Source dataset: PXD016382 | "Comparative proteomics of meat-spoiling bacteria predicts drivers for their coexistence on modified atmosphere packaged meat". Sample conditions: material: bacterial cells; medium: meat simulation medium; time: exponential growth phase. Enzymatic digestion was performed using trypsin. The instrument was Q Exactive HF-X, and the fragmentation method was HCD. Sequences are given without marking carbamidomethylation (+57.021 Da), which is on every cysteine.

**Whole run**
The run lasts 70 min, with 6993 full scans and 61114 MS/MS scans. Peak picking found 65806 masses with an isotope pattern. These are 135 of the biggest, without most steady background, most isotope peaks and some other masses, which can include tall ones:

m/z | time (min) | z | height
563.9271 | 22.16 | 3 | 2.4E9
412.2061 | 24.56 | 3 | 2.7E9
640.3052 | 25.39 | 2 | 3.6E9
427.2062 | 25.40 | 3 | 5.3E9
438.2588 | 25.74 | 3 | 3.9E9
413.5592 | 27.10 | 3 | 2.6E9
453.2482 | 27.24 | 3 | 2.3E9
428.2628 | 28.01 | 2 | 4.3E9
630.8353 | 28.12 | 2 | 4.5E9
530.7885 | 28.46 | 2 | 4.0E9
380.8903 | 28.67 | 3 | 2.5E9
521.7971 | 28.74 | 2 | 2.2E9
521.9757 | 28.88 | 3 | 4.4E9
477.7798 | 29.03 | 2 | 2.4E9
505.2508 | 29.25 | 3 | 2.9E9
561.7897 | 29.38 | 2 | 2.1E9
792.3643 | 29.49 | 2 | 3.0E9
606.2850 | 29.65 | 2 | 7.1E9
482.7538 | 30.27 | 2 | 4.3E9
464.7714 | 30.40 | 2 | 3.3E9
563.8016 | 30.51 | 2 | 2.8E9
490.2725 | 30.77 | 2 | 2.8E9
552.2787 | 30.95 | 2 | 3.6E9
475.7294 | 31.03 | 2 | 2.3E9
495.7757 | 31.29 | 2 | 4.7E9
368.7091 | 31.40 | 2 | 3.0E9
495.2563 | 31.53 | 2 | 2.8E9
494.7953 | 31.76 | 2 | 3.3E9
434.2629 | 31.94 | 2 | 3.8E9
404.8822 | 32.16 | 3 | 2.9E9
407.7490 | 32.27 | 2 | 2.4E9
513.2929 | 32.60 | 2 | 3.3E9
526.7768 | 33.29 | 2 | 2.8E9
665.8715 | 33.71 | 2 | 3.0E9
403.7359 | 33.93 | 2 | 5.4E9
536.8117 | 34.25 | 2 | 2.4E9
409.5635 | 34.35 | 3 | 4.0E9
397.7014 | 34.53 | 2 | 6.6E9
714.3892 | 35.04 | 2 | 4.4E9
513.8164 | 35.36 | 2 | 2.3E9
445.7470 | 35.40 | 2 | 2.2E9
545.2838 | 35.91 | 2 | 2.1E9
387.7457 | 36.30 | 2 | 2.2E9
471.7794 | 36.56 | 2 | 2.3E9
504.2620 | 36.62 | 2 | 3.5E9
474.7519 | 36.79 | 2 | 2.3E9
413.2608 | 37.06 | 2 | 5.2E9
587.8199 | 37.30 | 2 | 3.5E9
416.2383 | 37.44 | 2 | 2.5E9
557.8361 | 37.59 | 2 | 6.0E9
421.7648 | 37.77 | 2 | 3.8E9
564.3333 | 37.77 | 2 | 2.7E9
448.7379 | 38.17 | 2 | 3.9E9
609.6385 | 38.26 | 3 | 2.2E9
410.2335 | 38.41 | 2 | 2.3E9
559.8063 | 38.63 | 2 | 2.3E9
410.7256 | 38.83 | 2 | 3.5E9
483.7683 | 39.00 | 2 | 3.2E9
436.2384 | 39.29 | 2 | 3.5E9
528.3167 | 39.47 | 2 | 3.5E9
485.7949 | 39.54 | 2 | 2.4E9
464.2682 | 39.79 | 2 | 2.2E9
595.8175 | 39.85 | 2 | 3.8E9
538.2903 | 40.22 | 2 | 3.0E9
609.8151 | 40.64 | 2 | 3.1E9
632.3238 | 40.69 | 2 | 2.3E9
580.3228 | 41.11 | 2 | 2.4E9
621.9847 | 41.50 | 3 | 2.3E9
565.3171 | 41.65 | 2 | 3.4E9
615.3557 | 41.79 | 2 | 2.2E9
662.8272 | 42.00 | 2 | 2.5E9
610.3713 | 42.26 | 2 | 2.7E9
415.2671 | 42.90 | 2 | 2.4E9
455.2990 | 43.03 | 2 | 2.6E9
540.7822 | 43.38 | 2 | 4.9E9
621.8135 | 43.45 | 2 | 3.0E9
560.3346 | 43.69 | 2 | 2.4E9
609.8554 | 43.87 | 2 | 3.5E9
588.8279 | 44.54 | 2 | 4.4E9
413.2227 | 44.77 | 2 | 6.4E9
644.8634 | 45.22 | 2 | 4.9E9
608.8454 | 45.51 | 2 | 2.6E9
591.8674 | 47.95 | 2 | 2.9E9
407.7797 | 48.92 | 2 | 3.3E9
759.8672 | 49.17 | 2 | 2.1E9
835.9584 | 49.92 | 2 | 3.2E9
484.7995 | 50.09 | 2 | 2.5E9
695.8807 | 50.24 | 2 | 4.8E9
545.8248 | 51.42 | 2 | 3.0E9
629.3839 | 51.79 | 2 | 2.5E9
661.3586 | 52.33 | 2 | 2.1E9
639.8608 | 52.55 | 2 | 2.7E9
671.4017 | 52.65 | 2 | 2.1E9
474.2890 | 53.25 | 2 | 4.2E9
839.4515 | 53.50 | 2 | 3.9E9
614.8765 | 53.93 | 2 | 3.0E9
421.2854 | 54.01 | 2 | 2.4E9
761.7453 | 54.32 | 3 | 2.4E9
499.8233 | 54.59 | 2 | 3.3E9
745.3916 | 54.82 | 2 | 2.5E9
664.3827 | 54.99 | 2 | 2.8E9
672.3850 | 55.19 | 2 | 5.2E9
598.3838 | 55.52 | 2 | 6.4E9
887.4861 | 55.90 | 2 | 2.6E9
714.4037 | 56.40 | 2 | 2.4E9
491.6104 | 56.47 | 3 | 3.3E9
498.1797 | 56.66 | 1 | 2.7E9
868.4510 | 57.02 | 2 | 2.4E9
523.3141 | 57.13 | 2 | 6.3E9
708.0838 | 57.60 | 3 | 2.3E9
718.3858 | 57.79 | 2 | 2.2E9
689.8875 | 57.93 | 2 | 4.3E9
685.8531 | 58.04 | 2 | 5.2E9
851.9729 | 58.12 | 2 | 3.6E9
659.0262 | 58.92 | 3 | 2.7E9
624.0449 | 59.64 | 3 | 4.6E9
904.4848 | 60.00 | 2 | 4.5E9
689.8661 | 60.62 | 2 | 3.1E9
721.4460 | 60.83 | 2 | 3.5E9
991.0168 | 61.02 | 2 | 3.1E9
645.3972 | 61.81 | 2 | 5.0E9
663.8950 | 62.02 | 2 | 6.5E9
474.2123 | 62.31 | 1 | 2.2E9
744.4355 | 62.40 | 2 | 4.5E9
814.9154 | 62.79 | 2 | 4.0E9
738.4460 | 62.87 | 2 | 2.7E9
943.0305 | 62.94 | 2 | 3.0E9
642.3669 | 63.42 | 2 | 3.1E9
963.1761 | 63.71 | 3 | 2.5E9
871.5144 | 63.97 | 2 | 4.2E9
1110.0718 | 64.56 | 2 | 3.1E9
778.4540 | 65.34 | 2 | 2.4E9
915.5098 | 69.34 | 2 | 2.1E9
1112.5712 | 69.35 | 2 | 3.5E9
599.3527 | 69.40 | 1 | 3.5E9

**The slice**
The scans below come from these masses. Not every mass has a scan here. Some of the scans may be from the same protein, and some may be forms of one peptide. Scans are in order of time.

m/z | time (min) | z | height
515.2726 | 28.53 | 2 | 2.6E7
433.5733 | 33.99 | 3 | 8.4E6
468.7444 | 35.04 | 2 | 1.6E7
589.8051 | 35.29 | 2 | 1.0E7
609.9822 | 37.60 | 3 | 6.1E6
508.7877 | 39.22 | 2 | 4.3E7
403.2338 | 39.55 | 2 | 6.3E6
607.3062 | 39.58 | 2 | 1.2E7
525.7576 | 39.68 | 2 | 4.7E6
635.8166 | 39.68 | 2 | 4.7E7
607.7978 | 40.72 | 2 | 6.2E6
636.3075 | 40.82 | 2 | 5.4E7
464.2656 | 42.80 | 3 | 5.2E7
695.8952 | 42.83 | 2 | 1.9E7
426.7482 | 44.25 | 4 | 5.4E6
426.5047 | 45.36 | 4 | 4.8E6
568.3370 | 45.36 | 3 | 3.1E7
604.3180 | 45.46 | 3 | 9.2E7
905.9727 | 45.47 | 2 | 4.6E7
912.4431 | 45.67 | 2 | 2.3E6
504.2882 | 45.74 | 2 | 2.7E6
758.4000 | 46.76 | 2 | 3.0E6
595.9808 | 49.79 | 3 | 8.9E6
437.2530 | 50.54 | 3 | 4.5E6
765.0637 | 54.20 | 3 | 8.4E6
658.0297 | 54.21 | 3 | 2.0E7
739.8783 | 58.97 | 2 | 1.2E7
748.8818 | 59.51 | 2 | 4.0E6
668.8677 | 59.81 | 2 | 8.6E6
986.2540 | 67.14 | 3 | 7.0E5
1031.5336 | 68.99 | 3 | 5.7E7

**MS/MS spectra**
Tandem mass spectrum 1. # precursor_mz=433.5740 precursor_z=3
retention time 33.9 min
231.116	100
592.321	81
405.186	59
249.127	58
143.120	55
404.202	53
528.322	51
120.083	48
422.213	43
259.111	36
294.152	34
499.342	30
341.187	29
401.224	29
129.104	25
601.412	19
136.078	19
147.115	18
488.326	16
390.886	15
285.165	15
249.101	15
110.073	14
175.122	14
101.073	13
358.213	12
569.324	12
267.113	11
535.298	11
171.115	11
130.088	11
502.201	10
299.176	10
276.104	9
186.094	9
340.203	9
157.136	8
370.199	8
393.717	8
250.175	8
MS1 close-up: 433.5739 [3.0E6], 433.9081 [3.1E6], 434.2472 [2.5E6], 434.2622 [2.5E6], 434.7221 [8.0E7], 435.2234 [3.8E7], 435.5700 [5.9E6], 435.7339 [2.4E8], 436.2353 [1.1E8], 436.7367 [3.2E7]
Top hit: no reliable match

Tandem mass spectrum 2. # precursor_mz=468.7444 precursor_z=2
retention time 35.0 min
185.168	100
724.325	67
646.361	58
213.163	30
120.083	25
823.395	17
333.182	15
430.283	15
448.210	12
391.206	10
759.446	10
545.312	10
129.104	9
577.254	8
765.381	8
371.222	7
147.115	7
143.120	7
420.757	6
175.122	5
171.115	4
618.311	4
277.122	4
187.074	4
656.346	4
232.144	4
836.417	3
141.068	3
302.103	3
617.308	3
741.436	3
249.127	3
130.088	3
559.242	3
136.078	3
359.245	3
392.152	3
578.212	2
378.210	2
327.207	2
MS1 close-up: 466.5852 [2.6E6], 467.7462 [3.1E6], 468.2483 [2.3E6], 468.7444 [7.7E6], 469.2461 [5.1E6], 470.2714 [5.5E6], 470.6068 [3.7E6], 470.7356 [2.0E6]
Top hit: IVFEDGEK, 99%
Source protein: Dephospho-CoA kinase (coaE, A0AAW8R8W3)
Assigned peaks:
  185.168 a(2)
  724.325 y(6)
  213.163 b(2)
  120.083 imm(F)
  823.395 y(7)
  333.182 y(3)
  448.210 y(4)
  129.104 y(1)-H2O
  577.254 y(5)
  147.115 y(1)
  277.122 int. FE
  187.074 int. GE
  302.103 int. EDG
  249.127 int. FE-CO
  130.088 y(1)-NH3
  559.242 y(5)-H2O
  392.152 int. FED

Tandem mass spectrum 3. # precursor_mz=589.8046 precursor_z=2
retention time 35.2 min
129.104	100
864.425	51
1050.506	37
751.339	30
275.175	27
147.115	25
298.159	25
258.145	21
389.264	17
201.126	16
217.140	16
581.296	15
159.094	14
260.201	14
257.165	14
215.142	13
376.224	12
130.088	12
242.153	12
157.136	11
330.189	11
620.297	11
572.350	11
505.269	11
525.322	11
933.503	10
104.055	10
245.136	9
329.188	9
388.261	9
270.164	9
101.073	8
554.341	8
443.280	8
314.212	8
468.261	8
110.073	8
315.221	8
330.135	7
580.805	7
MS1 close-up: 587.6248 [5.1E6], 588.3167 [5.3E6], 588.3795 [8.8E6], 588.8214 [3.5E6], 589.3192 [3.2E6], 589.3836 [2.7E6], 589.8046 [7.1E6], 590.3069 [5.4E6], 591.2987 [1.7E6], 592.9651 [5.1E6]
Top hit: KWIMDETQK, 99%
Source protein: Dephospho-CoA kinase (coaE, A0AAW8R8W3)
Assigned peaks:
  129.104 y(1)-H2O
  864.425 y(7)
  1050.506 y(8)
  751.339 y(6)
  275.175 y(2)
  147.115 y(1)
  298.159 b(2)-NH3
  258.145 y(2)-NH3
  217.140 int. IM-CO
  581.296 p-NH3++
  159.094 imm(W)
  257.165 y(2)-H2O
  376.224 y(3)
  130.088 y(1)-NH3
  620.297 y(5)
  505.269 y(4)
  104.055 imm(M)
  245.136 int. IM
  101.073 imm(Q)
  580.805 p-H2O++

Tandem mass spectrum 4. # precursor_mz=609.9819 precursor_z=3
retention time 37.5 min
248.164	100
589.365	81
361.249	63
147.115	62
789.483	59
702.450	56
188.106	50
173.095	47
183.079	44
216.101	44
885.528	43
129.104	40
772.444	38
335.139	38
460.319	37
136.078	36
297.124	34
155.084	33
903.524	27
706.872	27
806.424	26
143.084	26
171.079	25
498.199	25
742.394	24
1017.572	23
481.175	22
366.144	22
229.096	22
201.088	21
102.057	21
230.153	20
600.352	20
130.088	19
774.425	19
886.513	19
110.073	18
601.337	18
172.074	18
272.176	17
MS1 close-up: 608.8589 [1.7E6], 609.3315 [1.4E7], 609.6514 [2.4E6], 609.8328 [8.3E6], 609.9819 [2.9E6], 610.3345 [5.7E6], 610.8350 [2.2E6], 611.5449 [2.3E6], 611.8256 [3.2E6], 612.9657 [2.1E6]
Top hit: NTGAAGENVHVILQEM(+15.99)K isolated at M+1, 75% / other, 25%
Source protein: Tautomerase (CKN69_08835, A0A4R9CJ71), if the peptide is right
Assigned peaks:
  147.115 y(1)
  188.106 a(2)
  216.101 b(2)
  129.104 y(1)-H2O
  706.872 y(12)++
  806.424 y(15)++
  742.394 y(13)++
  102.057 imm(E)
  230.153 y(2)-CH4SO
  130.088 y(1)-NH3
  774.425 y(15)-CH4SO++
  110.073 imm(H)

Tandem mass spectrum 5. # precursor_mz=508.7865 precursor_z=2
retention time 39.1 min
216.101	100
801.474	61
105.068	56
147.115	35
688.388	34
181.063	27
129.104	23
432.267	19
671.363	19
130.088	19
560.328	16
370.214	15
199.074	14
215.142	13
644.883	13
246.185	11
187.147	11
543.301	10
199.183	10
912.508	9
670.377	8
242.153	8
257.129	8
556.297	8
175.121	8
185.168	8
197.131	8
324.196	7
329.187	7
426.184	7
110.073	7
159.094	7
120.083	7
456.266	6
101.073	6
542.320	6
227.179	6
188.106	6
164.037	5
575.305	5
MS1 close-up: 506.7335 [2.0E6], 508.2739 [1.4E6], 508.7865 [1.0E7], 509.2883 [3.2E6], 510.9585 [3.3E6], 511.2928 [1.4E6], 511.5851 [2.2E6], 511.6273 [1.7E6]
Top hit: SQIQQWVK, 99%
Source protein: Pseudouridine synthase (MX635_05320, A0AAW8R7Y0)
Assigned peaks:
  216.101 b(2)
  801.474 y(6)
  147.115 y(1)
  688.388 y(5)
  129.104 y(1)-H2O
  432.267 y(3)
  671.363 y(5)-NH3
  130.088 y(1)-NH3
  560.328 y(4)
  370.214 int. QIQ
  199.074 b(2)-NH3
  246.185 y(2)
  543.301 y(4)-NH3
  912.508 y(7)-NH3
  242.153 int. QI
  257.129 int. QQ
  556.297 int. IQQW
  329.187 b(3)
  159.094 imm(W)
  101.073 imm(Q)
  542.320 y(4)-H2O
  188.106 a(2)

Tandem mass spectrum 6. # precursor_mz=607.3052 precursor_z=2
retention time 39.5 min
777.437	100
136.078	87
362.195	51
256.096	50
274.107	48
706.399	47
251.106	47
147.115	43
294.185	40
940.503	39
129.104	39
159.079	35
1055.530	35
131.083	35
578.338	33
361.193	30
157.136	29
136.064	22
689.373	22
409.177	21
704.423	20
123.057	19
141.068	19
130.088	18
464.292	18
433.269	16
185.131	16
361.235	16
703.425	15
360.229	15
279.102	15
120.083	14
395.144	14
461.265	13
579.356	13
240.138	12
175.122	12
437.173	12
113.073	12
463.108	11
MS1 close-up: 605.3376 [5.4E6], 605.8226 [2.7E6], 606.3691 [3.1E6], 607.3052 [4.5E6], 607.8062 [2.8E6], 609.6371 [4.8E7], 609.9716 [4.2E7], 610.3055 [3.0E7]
Top hit: ASDYAQNGIFK, 99%
Source protein: Tautomerase (CKN69_08835, A0A4R9CJ71)
Assigned peaks:
  777.437 y(7)
  136.078 imm(Y)
  256.096 b(3)-H2O
  274.107 b(3)
  706.399 y(6)
  251.106 int. DY-CO
  147.115 y(1)
  294.185 y(2)
  940.503 y(8)
  129.104 y(1)-H2O
  159.079 b(2)
  1055.530 y(9)
  131.083 a(2)
  578.338 y(5)
  689.373 y(6)-NH3
  409.177 a(4)
  141.068 b(2)-H2O
  130.088 y(1)-NH3
  464.292 y(4)
  279.102 int. DY
  120.083 imm(F)
  437.173 b(4)

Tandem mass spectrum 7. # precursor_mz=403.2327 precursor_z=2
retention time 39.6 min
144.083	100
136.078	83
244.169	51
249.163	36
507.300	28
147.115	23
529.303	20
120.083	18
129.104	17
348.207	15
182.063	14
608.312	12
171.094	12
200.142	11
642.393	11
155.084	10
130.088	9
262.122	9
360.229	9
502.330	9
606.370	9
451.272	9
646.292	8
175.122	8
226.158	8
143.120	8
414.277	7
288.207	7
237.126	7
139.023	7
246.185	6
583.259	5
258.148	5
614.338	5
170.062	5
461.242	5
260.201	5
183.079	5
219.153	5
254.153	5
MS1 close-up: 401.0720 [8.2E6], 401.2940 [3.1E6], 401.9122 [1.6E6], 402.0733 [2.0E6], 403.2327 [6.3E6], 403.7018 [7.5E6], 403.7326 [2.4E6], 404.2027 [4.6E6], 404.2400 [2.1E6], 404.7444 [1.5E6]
Top hit: YLDGLPK, 99%
Source protein: Bifunctional lysylphosphatidylglycerol flippase/synthetase MprF (mprF, A0AAW8R8W7)
Assigned peaks:
  136.078 imm(Y)
  244.169 y(2)
  249.163 a(2)
  147.115 y(1)
  529.303 y(5)
  129.104 y(1)-H2O
  642.393 y(6)
  130.088 y(1)-NH3
  226.158 y(2)-H2O
  414.277 y(4)

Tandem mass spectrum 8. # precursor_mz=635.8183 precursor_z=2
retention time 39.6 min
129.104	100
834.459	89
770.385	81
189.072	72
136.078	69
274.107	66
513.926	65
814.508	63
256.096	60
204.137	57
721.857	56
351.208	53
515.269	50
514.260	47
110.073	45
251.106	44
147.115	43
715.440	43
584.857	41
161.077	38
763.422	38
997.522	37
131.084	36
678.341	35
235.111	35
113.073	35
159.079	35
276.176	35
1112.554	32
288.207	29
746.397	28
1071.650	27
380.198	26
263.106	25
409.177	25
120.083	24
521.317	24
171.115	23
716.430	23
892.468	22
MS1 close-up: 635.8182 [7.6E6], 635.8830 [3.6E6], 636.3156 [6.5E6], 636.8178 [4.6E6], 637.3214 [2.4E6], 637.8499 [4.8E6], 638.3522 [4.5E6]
Relative to scan 6, this peptide measures about 57.03 Da heavier. Shared peaks include scan 6's b(2) and b(3). Shifted by that mass: scan 6's y(1) to 204.137 (y(2) here), y(2) to 351.208 (y(3) here), y(4) to 521.317 (y(5) here), y(6) to 763.422 (y(7) here), y(7) to 834.459 (y(8) here).
Top hit: ASDYAQNGIFKG, 99%
Source protein: Tautomerase (CKN69_08835, A0A4R9CJ71)
Assigned peaks:
  834.459 y(8)
  136.078 imm(Y)
  274.107 b(3)
  256.096 b(3)-H2O
  204.137 y(2)
  351.208 y(3)
  763.422 y(7)
  997.522 y(9)
  131.084 a(2)
  159.079 b(2)
  1112.554 y(10)
  746.397 y(7)-NH3
  120.083 imm(F)
  521.317 y(5)

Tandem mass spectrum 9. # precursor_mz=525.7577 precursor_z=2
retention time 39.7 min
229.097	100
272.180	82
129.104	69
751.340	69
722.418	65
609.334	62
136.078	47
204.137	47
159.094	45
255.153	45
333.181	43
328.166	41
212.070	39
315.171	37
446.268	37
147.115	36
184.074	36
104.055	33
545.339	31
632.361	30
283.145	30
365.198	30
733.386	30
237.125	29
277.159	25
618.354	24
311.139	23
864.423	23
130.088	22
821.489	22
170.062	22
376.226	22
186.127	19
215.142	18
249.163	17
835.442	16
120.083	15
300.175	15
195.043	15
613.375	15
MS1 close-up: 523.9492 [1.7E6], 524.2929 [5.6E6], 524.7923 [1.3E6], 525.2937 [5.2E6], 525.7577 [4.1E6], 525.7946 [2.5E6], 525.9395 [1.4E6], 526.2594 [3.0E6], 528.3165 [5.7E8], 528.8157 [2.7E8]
Relative to scan 3, the neutral mass is about 128.09 Da lighter. The peaks in common include that scan's y(1), y(3), y(6) and y(7).
Top hit: WIMDETQK, 98%
Source protein: Dephospho-CoA kinase (coaE, A0AAW8R8W3)
Assigned peaks:
  272.180 a(2)
  129.104 y(1)-H2O
  751.340 y(6)
  159.094 imm(W)
  147.115 y(1)
  104.055 imm(M)
  864.423 y(7)
  130.088 y(1)-NH3
  376.226 y(3)
  300.175 b(2)
Likely co-fragmented peptide: NNVLYIEGK/2 at m/z 525.29, with y(2) 204.137, b(2) 229.097, b(3) 328.166, y(3) 333.181, y(4) 446.268, y(5) 609.334, y(6) 722.418, y(7) 821.489

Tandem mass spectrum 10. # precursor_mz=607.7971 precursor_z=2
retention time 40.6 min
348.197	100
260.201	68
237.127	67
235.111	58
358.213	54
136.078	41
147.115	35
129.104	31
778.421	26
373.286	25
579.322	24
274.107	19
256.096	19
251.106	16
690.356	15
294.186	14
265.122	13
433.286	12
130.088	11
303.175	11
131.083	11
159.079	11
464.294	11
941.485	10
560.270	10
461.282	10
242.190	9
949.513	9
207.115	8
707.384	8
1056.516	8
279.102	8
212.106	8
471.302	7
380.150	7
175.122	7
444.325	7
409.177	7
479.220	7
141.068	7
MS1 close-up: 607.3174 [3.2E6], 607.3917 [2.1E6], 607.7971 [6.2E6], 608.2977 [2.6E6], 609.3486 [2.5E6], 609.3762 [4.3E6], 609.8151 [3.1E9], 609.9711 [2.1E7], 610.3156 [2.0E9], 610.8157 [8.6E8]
Compared with scan 6, this peptide measures about 0.98 Da heavier. Shared peaks include scan 6's b(2), b(3), y(1), y(2) and y(4). Moved by the same mass: that scan's y(5) to 579.322, y(6) to 707.384, y(7) to 778.421, y(8) to 941.485, y(9) to 1056.516.
Top hit: ASDYAQN(+0.98)GIFK, 99%
Source protein: Tautomerase (CKN69_08835, A0A4R9CJ71)
Assigned peaks:
  136.078 imm(Y)
  147.115 y(1)
  129.104 y(1)-H2O
  778.421 y(7)
  579.322 y(5)
  274.107 b(3)
  256.096 b(3)-H2O
  690.356 y(6)-NH3
  294.186 y(2)
  130.088 y(1)-NH3
  131.083 a(2)
  159.079 b(2)
  464.294 y(4)
  941.485 y(8)
  707.384 y(6)
  1056.516 y(9)
  141.068 b(2)-H2O

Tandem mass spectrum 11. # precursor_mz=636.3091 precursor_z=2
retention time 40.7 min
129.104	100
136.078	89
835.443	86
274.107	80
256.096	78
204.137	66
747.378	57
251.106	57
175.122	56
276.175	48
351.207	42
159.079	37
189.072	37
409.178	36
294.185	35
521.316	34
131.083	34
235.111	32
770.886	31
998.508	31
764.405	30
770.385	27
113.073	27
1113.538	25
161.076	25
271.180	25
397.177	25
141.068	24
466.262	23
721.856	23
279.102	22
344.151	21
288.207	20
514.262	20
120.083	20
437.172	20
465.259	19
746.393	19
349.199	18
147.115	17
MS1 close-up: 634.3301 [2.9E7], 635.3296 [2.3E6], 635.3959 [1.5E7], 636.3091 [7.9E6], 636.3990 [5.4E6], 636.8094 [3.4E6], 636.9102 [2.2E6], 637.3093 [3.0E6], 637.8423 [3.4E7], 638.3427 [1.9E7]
Compared with scan 8, this peptide measures about 0.98 Da heavier. The peaks in common include that scan's b(2), b(3), y(2), y(3) and y(5). Moved by the same mass: that scan's y(7) to 764.405, y(8) to 835.443, y(9) to 998.508, y(10) to 1113.538.
Top hit: ASDYAQN(+0.98)GIFKG, 99%
Source protein: Tautomerase (CKN69_08835, A0A4R9CJ71)
Assigned peaks:
  136.078 imm(Y)
  835.443 y(8)
  274.107 b(3)
  256.096 b(3)-H2O
  204.137 y(2)
  747.378 y(7)-NH3
  251.106 int. DY-CO
  276.175 int. FK
  351.207 y(3)
  159.079 b(2)
  409.178 a(4)
  521.316 y(5)
  131.083 a(2)
  235.111 int. YA
  998.508 y(9)
  764.405 y(7)
  1113.538 y(10)
  141.068 b(2)-H2O
  279.102 int. DY
  120.083 imm(F)
  437.172 b(4)

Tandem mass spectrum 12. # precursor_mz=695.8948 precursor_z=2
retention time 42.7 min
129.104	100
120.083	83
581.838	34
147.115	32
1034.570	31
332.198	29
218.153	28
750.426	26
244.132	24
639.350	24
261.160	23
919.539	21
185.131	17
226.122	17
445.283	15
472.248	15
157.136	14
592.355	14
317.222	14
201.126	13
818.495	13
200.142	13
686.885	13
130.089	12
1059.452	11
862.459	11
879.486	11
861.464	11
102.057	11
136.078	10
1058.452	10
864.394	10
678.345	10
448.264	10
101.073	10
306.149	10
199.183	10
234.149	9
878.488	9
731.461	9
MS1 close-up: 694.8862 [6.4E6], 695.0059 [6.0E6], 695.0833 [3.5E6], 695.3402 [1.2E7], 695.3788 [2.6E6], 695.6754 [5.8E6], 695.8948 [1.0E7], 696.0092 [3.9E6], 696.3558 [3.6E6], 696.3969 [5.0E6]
Top hit: IDKDTSGLLMVAK, 99%
Source protein: Pseudouridine synthase (MX635_05320, A0AAW8R7Y0)
Assigned peaks:
  129.104 y(1)-H2O
  581.838 y(11)++
  147.115 y(1)
  1034.570 y(10)
  218.153 y(2)
  639.350 y(12)++
  919.539 y(9)
  472.248 b(4)
  317.222 y(3)
  201.126 a(2)
  818.495 y(8)
  200.142 y(2)-H2O
  686.885 p-H2O++
  130.089 y(1)-NH3
  448.264 y(4)
  731.461 y(7)

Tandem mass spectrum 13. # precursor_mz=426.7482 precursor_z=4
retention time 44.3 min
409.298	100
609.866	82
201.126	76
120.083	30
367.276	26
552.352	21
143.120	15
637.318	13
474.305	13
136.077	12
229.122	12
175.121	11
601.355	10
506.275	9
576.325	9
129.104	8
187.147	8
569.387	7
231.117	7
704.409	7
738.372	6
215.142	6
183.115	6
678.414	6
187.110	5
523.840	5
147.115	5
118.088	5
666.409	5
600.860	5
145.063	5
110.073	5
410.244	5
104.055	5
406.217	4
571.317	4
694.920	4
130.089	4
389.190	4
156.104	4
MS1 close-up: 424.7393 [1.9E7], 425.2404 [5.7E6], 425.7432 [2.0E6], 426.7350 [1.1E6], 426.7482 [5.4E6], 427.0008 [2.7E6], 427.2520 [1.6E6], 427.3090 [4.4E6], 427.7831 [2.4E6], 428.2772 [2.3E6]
Top hit: DLSGIN(+0.98)GVIRPGIVHR, 99%
Source protein: Pseudouridine synthase (MX635_05320, A0AAW8R7Y0)
Assigned peaks:
  609.866 y(11)++
  201.126 a(2)
  552.352 y(10)++
  474.305 y(8)++
  229.122 b(2)
  175.121 y(1)
  601.355 y(11)-NH3++
  678.414 y(6)
  523.840 y(9)++
  666.409 y(12)++
  145.063 int. SG
  110.073 imm(H)
  694.920 y(13)++

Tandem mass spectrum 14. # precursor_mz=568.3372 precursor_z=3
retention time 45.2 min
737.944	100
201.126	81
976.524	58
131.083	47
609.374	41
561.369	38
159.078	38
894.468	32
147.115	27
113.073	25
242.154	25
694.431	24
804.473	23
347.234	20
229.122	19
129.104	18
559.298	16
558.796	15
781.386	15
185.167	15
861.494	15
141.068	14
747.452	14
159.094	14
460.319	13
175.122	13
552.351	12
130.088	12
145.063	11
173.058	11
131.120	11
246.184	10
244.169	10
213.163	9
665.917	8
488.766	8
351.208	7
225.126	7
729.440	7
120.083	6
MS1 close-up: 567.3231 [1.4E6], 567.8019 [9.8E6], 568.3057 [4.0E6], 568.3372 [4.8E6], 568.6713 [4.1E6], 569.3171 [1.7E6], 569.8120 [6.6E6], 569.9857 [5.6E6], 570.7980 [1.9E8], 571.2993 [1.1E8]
Compared with scan 13, the neutral mass is about 0.97 Da lighter. Shared peaks include scan 13's b(2), y(1) and y(10)++. Shifted by that mass, divided by the ion's charge: scan 13's y(11)++ to 609.374, y(12)++ to 665.917, y(13)++ to 694.431.
Top hit: DLSGINGVIRPGIVHR, 90%
Source protein: Pseudouridine synthase (MX635_05320, A0AAW8R7Y0)
Assigned peaks:
  737.944 y(14)++
  201.126 a(2)
  609.374 y(11)++
  694.431 y(13)++
  229.122 b(2)
  175.122 y(1)
  552.351 y(10)++
  665.917 y(12)++

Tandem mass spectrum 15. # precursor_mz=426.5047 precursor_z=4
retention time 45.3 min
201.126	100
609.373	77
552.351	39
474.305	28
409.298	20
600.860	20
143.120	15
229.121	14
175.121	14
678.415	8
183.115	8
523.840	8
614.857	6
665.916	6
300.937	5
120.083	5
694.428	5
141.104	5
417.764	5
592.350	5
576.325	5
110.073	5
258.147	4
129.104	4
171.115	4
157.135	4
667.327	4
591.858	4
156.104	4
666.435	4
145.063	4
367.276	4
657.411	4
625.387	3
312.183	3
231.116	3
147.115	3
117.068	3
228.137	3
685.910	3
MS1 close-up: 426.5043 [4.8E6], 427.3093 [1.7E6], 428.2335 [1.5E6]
The same neutral mass as scan 14, at another charge and at about the same time. Recurring here: scan 14's b(2), y(1), y(10)++, y(11)++, y(12)++ and y(13)++.
Top hit: DLSGINGVIRPGIVHR, 99%
Source protein: Pseudouridine synthase (MX635_05320, A0AAW8R7Y0)
Assigned peaks:
  201.126 a(2)
  609.373 y(11)++
  552.351 y(10)++
  474.305 y(8)++
  600.860 y(11)-NH3++
  143.120 int. GI-CO
  229.121 b(2)
  175.121 y(1)
  678.415 y(6)
  523.840 y(9)++
  665.916 y(12)++
  694.428 y(13)++
  417.764 y(7)++
  110.073 imm(H)
  258.147 int. LSG
  171.115 int. GI
  145.063 int. SG
  312.183 y(2)
  117.068 int. SG-CO
  228.137 int. IN
  685.910 y(13)-NH3++

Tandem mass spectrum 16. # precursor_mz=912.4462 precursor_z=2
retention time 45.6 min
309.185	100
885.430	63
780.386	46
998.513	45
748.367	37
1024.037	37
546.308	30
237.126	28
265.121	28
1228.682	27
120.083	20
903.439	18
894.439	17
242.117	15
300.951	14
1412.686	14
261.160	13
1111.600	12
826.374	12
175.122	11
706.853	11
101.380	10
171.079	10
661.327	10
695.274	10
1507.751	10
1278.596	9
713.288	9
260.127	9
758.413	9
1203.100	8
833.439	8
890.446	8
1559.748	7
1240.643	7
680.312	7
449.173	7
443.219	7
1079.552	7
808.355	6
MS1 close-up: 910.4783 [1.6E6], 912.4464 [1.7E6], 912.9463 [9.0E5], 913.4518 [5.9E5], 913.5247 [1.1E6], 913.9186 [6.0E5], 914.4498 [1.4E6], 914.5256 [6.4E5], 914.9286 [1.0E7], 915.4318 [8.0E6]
Top hit: TYFGDEIIHSDGSLNR, 99%
Source protein: Dephospho-CoA kinase (coaE, A0AAW8R8W3)
Assigned peaks:
  885.430 y(8)
  780.386 y(14)++
  998.513 y(9)
  748.367 y(7)
  546.308 y(5)
  237.126 a(2)
  265.121 b(2)
  120.083 imm(F)
  903.439 p-H2O++
  1412.686 y(13)
  1111.600 y(10)
  826.374 b(7)
  175.122 y(1)
  706.853 y(13)++
  661.327 y(6)
  695.274 b(6)-H2O
  713.288 b(6)
  1240.643 y(11)
  449.173 int. FGDE
  443.219 y(8)++
  808.355 b(7)-H2O

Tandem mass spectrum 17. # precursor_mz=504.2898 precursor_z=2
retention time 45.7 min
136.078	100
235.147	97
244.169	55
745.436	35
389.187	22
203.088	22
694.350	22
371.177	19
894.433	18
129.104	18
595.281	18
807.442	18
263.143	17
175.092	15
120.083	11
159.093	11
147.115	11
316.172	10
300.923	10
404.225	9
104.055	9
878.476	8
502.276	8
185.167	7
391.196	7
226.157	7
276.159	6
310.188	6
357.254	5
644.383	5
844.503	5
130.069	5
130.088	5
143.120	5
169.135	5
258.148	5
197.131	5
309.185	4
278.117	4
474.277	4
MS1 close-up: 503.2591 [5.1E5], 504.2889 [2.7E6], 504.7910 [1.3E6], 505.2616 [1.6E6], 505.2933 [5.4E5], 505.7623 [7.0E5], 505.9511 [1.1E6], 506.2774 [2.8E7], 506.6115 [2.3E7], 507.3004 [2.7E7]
Top hit: YVTTWIPK, 99%
Source protein: Bifunctional lysylphosphatidylglycerol flippase/synthetase MprF (mprF, A0AAW8R8W7)
Assigned peaks:
  136.078 imm(Y)
  235.147 a(2)
  244.169 y(2)
  745.436 y(6)
  389.187 int. TTW
  371.177 int. TTW-H2O
  129.104 y(1)-H2O
  263.143 b(2)
  159.093 imm(W)
  147.115 y(1)
  502.276 int. TTWI
  226.157 y(2)-H2O
  357.254 y(3)
  644.383 y(5)
  844.503 y(7)
  130.088 y(1)-NH3
Likely co-fragmented peptide: MAIVGFDEK/2 at m/z 505.26, with b(2) 203.088, y(2) 276.159, b(3) 316.172, y(5) 595.281, y(6) 694.350, y(8) 878.476

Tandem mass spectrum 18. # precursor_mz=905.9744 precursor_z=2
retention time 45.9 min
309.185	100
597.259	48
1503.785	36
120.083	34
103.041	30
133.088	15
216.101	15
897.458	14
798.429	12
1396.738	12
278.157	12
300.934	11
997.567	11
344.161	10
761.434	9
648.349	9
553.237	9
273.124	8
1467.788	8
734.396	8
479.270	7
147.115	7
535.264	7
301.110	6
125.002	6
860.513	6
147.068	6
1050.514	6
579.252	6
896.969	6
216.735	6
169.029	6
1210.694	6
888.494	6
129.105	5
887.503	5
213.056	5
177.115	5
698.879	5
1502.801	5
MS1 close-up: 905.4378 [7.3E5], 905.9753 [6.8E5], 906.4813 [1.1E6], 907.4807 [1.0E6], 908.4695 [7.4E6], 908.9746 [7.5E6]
Top hit: NTGAAGENVHVILQEMK, 99%
Source protein: Tautomerase (CKN69_08835, A0A4R9CJ71)
Assigned peaks:
  216.101 b(2)
  897.458 p-NH3++
  798.429 y(15)++
  1396.738 y(12)
  278.157 y(2)
  997.567 y(8)
  344.161 b(4)
  761.434 y(6)
  648.349 y(5)
  273.124 b(3)
  1467.788 y(13)
  734.396 y(13)++
  147.115 y(1)
  535.264 y(4)
  860.513 y(7)
  1050.514 b(11)
  896.969 p-H2O++
  129.105 y(1)-H2O
  698.879 y(12)++

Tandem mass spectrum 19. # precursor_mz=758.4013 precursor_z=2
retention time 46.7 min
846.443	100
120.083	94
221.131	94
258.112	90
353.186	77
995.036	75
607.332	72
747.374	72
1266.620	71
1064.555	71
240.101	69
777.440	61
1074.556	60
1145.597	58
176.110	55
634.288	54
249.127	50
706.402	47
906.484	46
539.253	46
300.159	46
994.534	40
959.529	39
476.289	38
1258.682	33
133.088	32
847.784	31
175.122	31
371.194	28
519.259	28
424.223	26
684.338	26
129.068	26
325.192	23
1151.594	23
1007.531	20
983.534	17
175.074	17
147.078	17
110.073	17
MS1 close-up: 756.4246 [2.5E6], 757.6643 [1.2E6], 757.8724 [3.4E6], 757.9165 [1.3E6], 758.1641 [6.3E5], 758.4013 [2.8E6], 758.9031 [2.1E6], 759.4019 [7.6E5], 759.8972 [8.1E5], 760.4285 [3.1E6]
Top hit: EQLADIVIDNNGSK, 90%
Source protein: Dephospho-CoA kinase (coaE, A0AAW8R8W3)
Assigned peaks:
  846.443 y(8)
  258.112 b(2)
  353.186 b(3)-H2O
  747.374 y(7)
  240.101 b(2)-H2O
  1074.556 y(10)
  1145.597 y(11)
  634.288 y(6)
  539.253 b(5)-H2O
  300.159 int. LAD
  959.529 y(9)
  1258.682 y(12)
  371.194 b(3)
  519.259 y(5)
  424.223 b(4)-H2O

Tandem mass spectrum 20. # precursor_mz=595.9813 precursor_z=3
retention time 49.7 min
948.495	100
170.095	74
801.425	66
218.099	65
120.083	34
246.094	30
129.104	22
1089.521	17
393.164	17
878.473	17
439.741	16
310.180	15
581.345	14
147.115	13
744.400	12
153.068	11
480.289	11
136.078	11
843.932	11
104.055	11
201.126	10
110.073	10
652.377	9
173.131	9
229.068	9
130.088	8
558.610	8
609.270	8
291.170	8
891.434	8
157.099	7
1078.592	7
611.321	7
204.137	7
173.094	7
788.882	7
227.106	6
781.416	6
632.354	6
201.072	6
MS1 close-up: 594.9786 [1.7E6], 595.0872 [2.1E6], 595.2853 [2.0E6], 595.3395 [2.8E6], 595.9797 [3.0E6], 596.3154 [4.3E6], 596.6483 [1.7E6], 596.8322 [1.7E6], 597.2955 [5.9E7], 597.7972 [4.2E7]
Top hit: VGEEGHVSLPEFTLSGK, 99%
Source protein: Bifunctional lysylphosphatidylglycerol flippase/synthetase MprF (mprF, A0AAW8R8W7)
Assigned peaks:
  120.083 imm(F)
  129.104 a(2)
  878.473 y(8)
  439.741 y(8)++
  147.115 y(1)
  843.932 y(16)++
  110.073 imm(H)
  652.377 y(6)
  130.088 y(1)-NH3
  609.270 b(6)
  291.170 y(3)
  157.099 b(2)
  1078.592 y(10)
  204.137 y(2)
  781.416 y(7)

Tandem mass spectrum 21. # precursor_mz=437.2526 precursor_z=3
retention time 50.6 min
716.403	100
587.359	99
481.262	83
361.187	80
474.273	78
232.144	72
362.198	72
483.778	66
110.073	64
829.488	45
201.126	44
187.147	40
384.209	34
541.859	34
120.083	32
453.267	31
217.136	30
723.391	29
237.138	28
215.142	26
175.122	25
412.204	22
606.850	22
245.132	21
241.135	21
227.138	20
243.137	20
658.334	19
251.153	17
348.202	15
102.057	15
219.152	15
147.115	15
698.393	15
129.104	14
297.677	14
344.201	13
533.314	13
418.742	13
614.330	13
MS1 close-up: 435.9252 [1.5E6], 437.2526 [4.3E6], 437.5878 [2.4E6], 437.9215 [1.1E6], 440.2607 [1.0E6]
Top hit: PFVHIELIEGR, 99%
Source protein: Tautomerase (CKN69_08835, A0A4R9CJ71)
Assigned peaks:
  716.403 y(6)
  587.359 y(5)
  481.262 b(4)
  361.187 y(3)
  474.273 y(4)
  232.144 y(2)
  362.198 b(6)++
  483.778 y(8)++
  110.073 imm(H)
  829.488 y(7)
  384.209 int. FVH
  120.083 imm(F)
  453.267 a(4)
  217.136 a(2)
  723.391 b(6)
  237.138 int. VH
  215.142 int. IE-CO
  175.122 y(1)
  606.850 y(10)++
  245.132 b(2)
  241.135 b(4)++
  243.137 int. IE
  251.153 int. HI
  102.057 imm(E)
  698.393 y(6)-H2O
  297.677 b(5)++
  344.201 b(3)
  533.314 y(9)++
  418.742 b(7)++

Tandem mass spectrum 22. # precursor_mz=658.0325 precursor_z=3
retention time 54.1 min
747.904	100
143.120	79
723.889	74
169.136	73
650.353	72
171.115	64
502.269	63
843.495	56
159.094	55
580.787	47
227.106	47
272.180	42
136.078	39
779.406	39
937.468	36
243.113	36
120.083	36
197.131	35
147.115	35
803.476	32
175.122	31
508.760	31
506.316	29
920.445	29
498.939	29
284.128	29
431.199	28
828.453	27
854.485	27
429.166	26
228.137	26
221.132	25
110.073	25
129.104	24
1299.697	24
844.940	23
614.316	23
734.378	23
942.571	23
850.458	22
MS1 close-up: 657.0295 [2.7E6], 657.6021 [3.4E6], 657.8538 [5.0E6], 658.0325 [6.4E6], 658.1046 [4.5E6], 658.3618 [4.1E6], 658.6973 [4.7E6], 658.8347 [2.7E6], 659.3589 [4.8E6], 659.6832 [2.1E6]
Top hit: AVINQFGGNEVSHLAFLR, 90%
Source protein: Bifunctional lysylphosphatidylglycerol flippase/synthetase MprF (mprF, A0AAW8R8W7)
Assigned peaks:
  143.120 a(2)
  723.889 y(13)++
  650.353 y(12)++
  171.115 b(2)
  843.495 y(7)
  779.406 y(14)-NH3++
  120.083 imm(F)
  175.122 y(1)
  506.316 y(4)
  110.073 imm(H)
  1299.697 y(12)
  844.940 y(15)++
  942.571 y(8)

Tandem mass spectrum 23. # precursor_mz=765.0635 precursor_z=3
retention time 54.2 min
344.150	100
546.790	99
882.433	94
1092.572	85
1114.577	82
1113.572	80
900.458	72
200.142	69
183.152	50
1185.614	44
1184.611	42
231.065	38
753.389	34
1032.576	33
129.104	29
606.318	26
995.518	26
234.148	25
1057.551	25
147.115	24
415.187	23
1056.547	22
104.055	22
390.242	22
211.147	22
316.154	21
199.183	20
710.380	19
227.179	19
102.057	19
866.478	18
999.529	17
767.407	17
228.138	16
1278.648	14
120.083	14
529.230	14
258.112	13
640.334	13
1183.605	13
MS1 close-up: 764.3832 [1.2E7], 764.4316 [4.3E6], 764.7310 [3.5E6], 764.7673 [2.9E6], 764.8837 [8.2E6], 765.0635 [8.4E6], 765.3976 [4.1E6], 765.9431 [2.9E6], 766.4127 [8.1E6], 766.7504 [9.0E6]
Top hit: QEADKLVVMGEPIGDSSLFEK isolated at M+1, 90%
Source protein: Bifunctional lysylphosphatidylglycerol flippase/synthetase MprF (mprF, A0AAW8R8W7)
Assigned peaks:
  546.790 y(10)++
  882.433 y(8)
  1092.572 y(10)
  129.104 y(1)-H2O
  606.318 y(5)-NH3
  995.518 y(9)
  147.115 y(1)
  104.055 imm(M)
  710.380 y(6)
  102.057 imm(E)
  866.478 b(8)-NH3
  767.407 b(7)-NH3
  1278.648 y(12)
  120.083 imm(F)
  258.112 b(2)
  640.334 b(12)-H2O++

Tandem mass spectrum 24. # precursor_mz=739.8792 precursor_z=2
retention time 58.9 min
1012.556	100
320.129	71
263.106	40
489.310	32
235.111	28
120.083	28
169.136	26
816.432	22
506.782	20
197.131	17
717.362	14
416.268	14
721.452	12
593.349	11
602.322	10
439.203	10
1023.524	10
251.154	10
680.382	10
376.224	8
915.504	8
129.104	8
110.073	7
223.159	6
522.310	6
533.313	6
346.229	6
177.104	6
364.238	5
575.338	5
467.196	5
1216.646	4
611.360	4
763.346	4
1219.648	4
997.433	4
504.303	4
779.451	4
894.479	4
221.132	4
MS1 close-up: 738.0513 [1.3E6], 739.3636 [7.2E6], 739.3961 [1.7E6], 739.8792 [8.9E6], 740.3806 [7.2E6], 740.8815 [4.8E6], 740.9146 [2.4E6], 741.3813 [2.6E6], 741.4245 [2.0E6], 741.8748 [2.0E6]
Top hit: DFGFPVVDADLGAR, 99%
Source protein: Dephospho-CoA kinase (coaE, A0AAW8R8W3)
Assigned peaks:
  1012.556 y(10)
  320.129 b(3)
  263.106 b(2)
  235.111 a(2)
  120.083 imm(F)
  169.136 int. PV-CO
  816.432 y(8)
  506.782 y(10)++
  197.131 int. PV
  717.362 y(7)
  416.268 y(4)
  439.203 a(4)
  915.504 y(9)
  467.196 b(4)
  1216.646 y(12)

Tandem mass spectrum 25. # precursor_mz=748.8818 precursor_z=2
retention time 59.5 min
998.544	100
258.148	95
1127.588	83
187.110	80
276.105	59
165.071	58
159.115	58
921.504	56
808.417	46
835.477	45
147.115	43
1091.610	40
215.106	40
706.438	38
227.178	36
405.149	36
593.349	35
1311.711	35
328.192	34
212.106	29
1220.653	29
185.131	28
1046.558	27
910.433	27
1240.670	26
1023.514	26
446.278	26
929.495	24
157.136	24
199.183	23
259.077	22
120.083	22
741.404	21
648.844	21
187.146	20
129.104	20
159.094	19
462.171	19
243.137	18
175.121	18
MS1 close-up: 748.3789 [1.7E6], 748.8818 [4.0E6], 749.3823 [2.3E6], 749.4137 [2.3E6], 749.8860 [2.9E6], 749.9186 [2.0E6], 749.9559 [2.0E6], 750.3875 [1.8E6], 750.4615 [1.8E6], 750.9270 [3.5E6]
Top hit: M(+15.99)QEGILSLMQMAK isolated at M+1, 90%
Source protein: Acetyl-coenzyme A carboxylase carboxyl transferase subunit beta (accD, A0AAW8REC1)
Assigned peaks:
  276.105 b(2)
  921.504 y(8)
  808.417 y(7)
  147.115 y(1)
  1091.610 y(10)
  405.149 b(3)
  212.106 b(2)-CH4SO
  1220.653 y(11)
  259.077 b(2)-NH3
  129.104 y(1)-H2O
  462.171 b(4)
Likely co-fragmented peptide: SVALEYELFTAVR/2 at m/z 749.42, with y(1) 175.121, b(2) 187.110, b(3) 258.148, y(4) 446.278, y(5) 593.349, y(6) 706.438, y(7) 835.477, y(8) 998.544, y(9) 1127.588, y(10) 1240.670, y(11) 1311.711

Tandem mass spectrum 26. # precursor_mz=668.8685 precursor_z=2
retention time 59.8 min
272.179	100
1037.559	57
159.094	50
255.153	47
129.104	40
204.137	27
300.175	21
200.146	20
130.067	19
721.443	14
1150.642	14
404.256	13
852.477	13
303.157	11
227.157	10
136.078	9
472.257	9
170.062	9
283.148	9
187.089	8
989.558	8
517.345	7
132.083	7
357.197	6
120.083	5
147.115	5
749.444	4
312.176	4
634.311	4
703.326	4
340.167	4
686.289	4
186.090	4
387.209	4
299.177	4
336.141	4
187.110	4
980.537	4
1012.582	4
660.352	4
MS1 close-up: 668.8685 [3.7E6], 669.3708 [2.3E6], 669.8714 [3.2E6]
Top hit: WLGQMGFLSIKG, 99%
Source protein: Dephospho-CoA kinase (coaE, A0AAW8R8W3)
Assigned peaks:
  272.179 a(2)
  1037.559 y(10)
  159.094 imm(W)
  204.137 y(2)
  300.175 b(2)
  1150.642 y(11)
  404.256 y(4)
  852.477 y(8)
  517.345 y(5)
  357.197 b(3)
  120.083 imm(F)
  186.090 int. GQ
  299.177 int. LGQ
  336.141 int. MGF
  187.110 y(2)-NH3
  980.537 y(9)
  660.352 p-NH3++

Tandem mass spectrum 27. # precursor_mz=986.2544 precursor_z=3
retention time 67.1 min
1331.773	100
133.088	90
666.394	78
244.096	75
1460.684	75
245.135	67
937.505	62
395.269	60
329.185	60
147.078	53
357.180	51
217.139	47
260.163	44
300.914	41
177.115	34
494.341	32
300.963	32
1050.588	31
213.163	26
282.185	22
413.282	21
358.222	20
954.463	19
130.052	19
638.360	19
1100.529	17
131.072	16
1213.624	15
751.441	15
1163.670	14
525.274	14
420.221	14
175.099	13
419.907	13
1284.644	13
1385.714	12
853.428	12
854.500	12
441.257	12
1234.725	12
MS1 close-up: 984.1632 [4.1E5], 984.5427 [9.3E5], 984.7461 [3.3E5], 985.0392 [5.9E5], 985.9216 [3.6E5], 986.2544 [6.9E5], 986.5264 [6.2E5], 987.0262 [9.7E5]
Top hit: unknown

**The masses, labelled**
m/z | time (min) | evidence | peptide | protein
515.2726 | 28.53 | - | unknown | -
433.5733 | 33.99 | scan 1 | unknown | -
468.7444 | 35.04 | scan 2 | IVFEDGEK | coaE
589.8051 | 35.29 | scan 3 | KWIMDETQK | coaE
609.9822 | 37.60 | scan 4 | NTGAAGENVHVILQEM(+15.99)K isolated at M+1 (uncertain) | Tautomerase (A0A4R9CJ71), if the peptide is right
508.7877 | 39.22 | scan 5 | SQIQQWVK | Pseudouridine synthase (A0AAW8R7Y0)
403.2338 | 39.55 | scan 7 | YLDGLPK | mprF
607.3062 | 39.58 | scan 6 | ASDYAQNGIFK | Tautomerase (A0A4R9CJ71)
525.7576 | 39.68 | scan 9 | WIMDETQK | coaE
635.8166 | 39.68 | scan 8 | ASDYAQNGIFKG | Tautomerase (A0A4R9CJ71)
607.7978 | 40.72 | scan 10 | ASDYAQN(+0.98)GIFK | Tautomerase (A0A4R9CJ71)
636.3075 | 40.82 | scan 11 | ASDYAQN(+0.98)GIFKG | Tautomerase (A0A4R9CJ71)
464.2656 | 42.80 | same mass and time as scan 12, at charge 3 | IDKDTSGLLMVAK | Pseudouridine synthase (A0AAW8R7Y0)
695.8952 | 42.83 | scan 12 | IDKDTSGLLMVAK | Pseudouridine synthase (A0AAW8R7Y0)
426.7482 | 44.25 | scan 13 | DLSGIN(+0.98)GVIRPGIVHR | Pseudouridine synthase (A0AAW8R7Y0)
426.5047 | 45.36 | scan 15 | DLSGINGVIRPGIVHR | Pseudouridine synthase (A0AAW8R7Y0)
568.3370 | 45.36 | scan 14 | DLSGINGVIRPGIVHR | Pseudouridine synthase (A0AAW8R7Y0)
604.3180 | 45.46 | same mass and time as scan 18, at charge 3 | NTGAAGENVHVILQEMK | Tautomerase (A0A4R9CJ71)
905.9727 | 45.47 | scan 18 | NTGAAGENVHVILQEMK | Tautomerase (A0A4R9CJ71)
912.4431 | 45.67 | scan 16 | TYFGDEIIHSDGSLNR | coaE
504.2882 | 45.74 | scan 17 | YVTTWIPK | mprF
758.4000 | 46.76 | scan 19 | EQLADIVIDNNGSK | coaE
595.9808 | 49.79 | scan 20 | VGEEGHVSLPEFTLSGK | mprF
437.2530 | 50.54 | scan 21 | PFVHIELIEGR | Tautomerase (A0A4R9CJ71)
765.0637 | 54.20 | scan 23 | QEADKLVVMGEPIGDSSLFEK isolated at M+1 | mprF
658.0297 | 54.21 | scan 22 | AVINQFGGNEVSHLAFLR | mprF
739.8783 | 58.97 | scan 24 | DFGFPVVDADLGAR | coaE
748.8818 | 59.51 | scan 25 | M(+15.99)QEGILSLMQMAK isolated at M+1 | accD
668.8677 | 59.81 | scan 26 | WLGQMGFLSIKG | coaE
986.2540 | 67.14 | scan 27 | unknown | -
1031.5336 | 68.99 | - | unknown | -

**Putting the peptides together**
- Scans 2, 3, 9, 16, 19, 24 and 26: 7 peptides of Dephospho-CoA kinase (coaE, A0AAW8R8W3). These scans cover residues 24-37, 52-67, 73-80, 94-102, 169-182 and 192-203 of its 203 residues.
- Scans 5, 12, 13, 14 and 15: 3 peptides of Pseudouridine synthase (MX635_05320, A0AAW8R7Y0). These scans cover residues 30-37 and 120-148 of its 302 residues.
- Scans 6, 8, 10, 11, 18 and 21: 4 peptides of Tautomerase (CKN69_08835, A0A4R9CJ71). These scans cover residues 2-12 and 31-59 of its 59 residues. Scan 4 may belong here too.
- Scans 7, 17, 20, 22 and 23: 5 peptides of Bifunctional lysylphosphatidylglycerol flippase/synthetase MprF (mprF, A0AAW8R8W7). These scans cover residues 312-318, 530-547, 565-585, 624-640 and 812-819 of its 849 residues.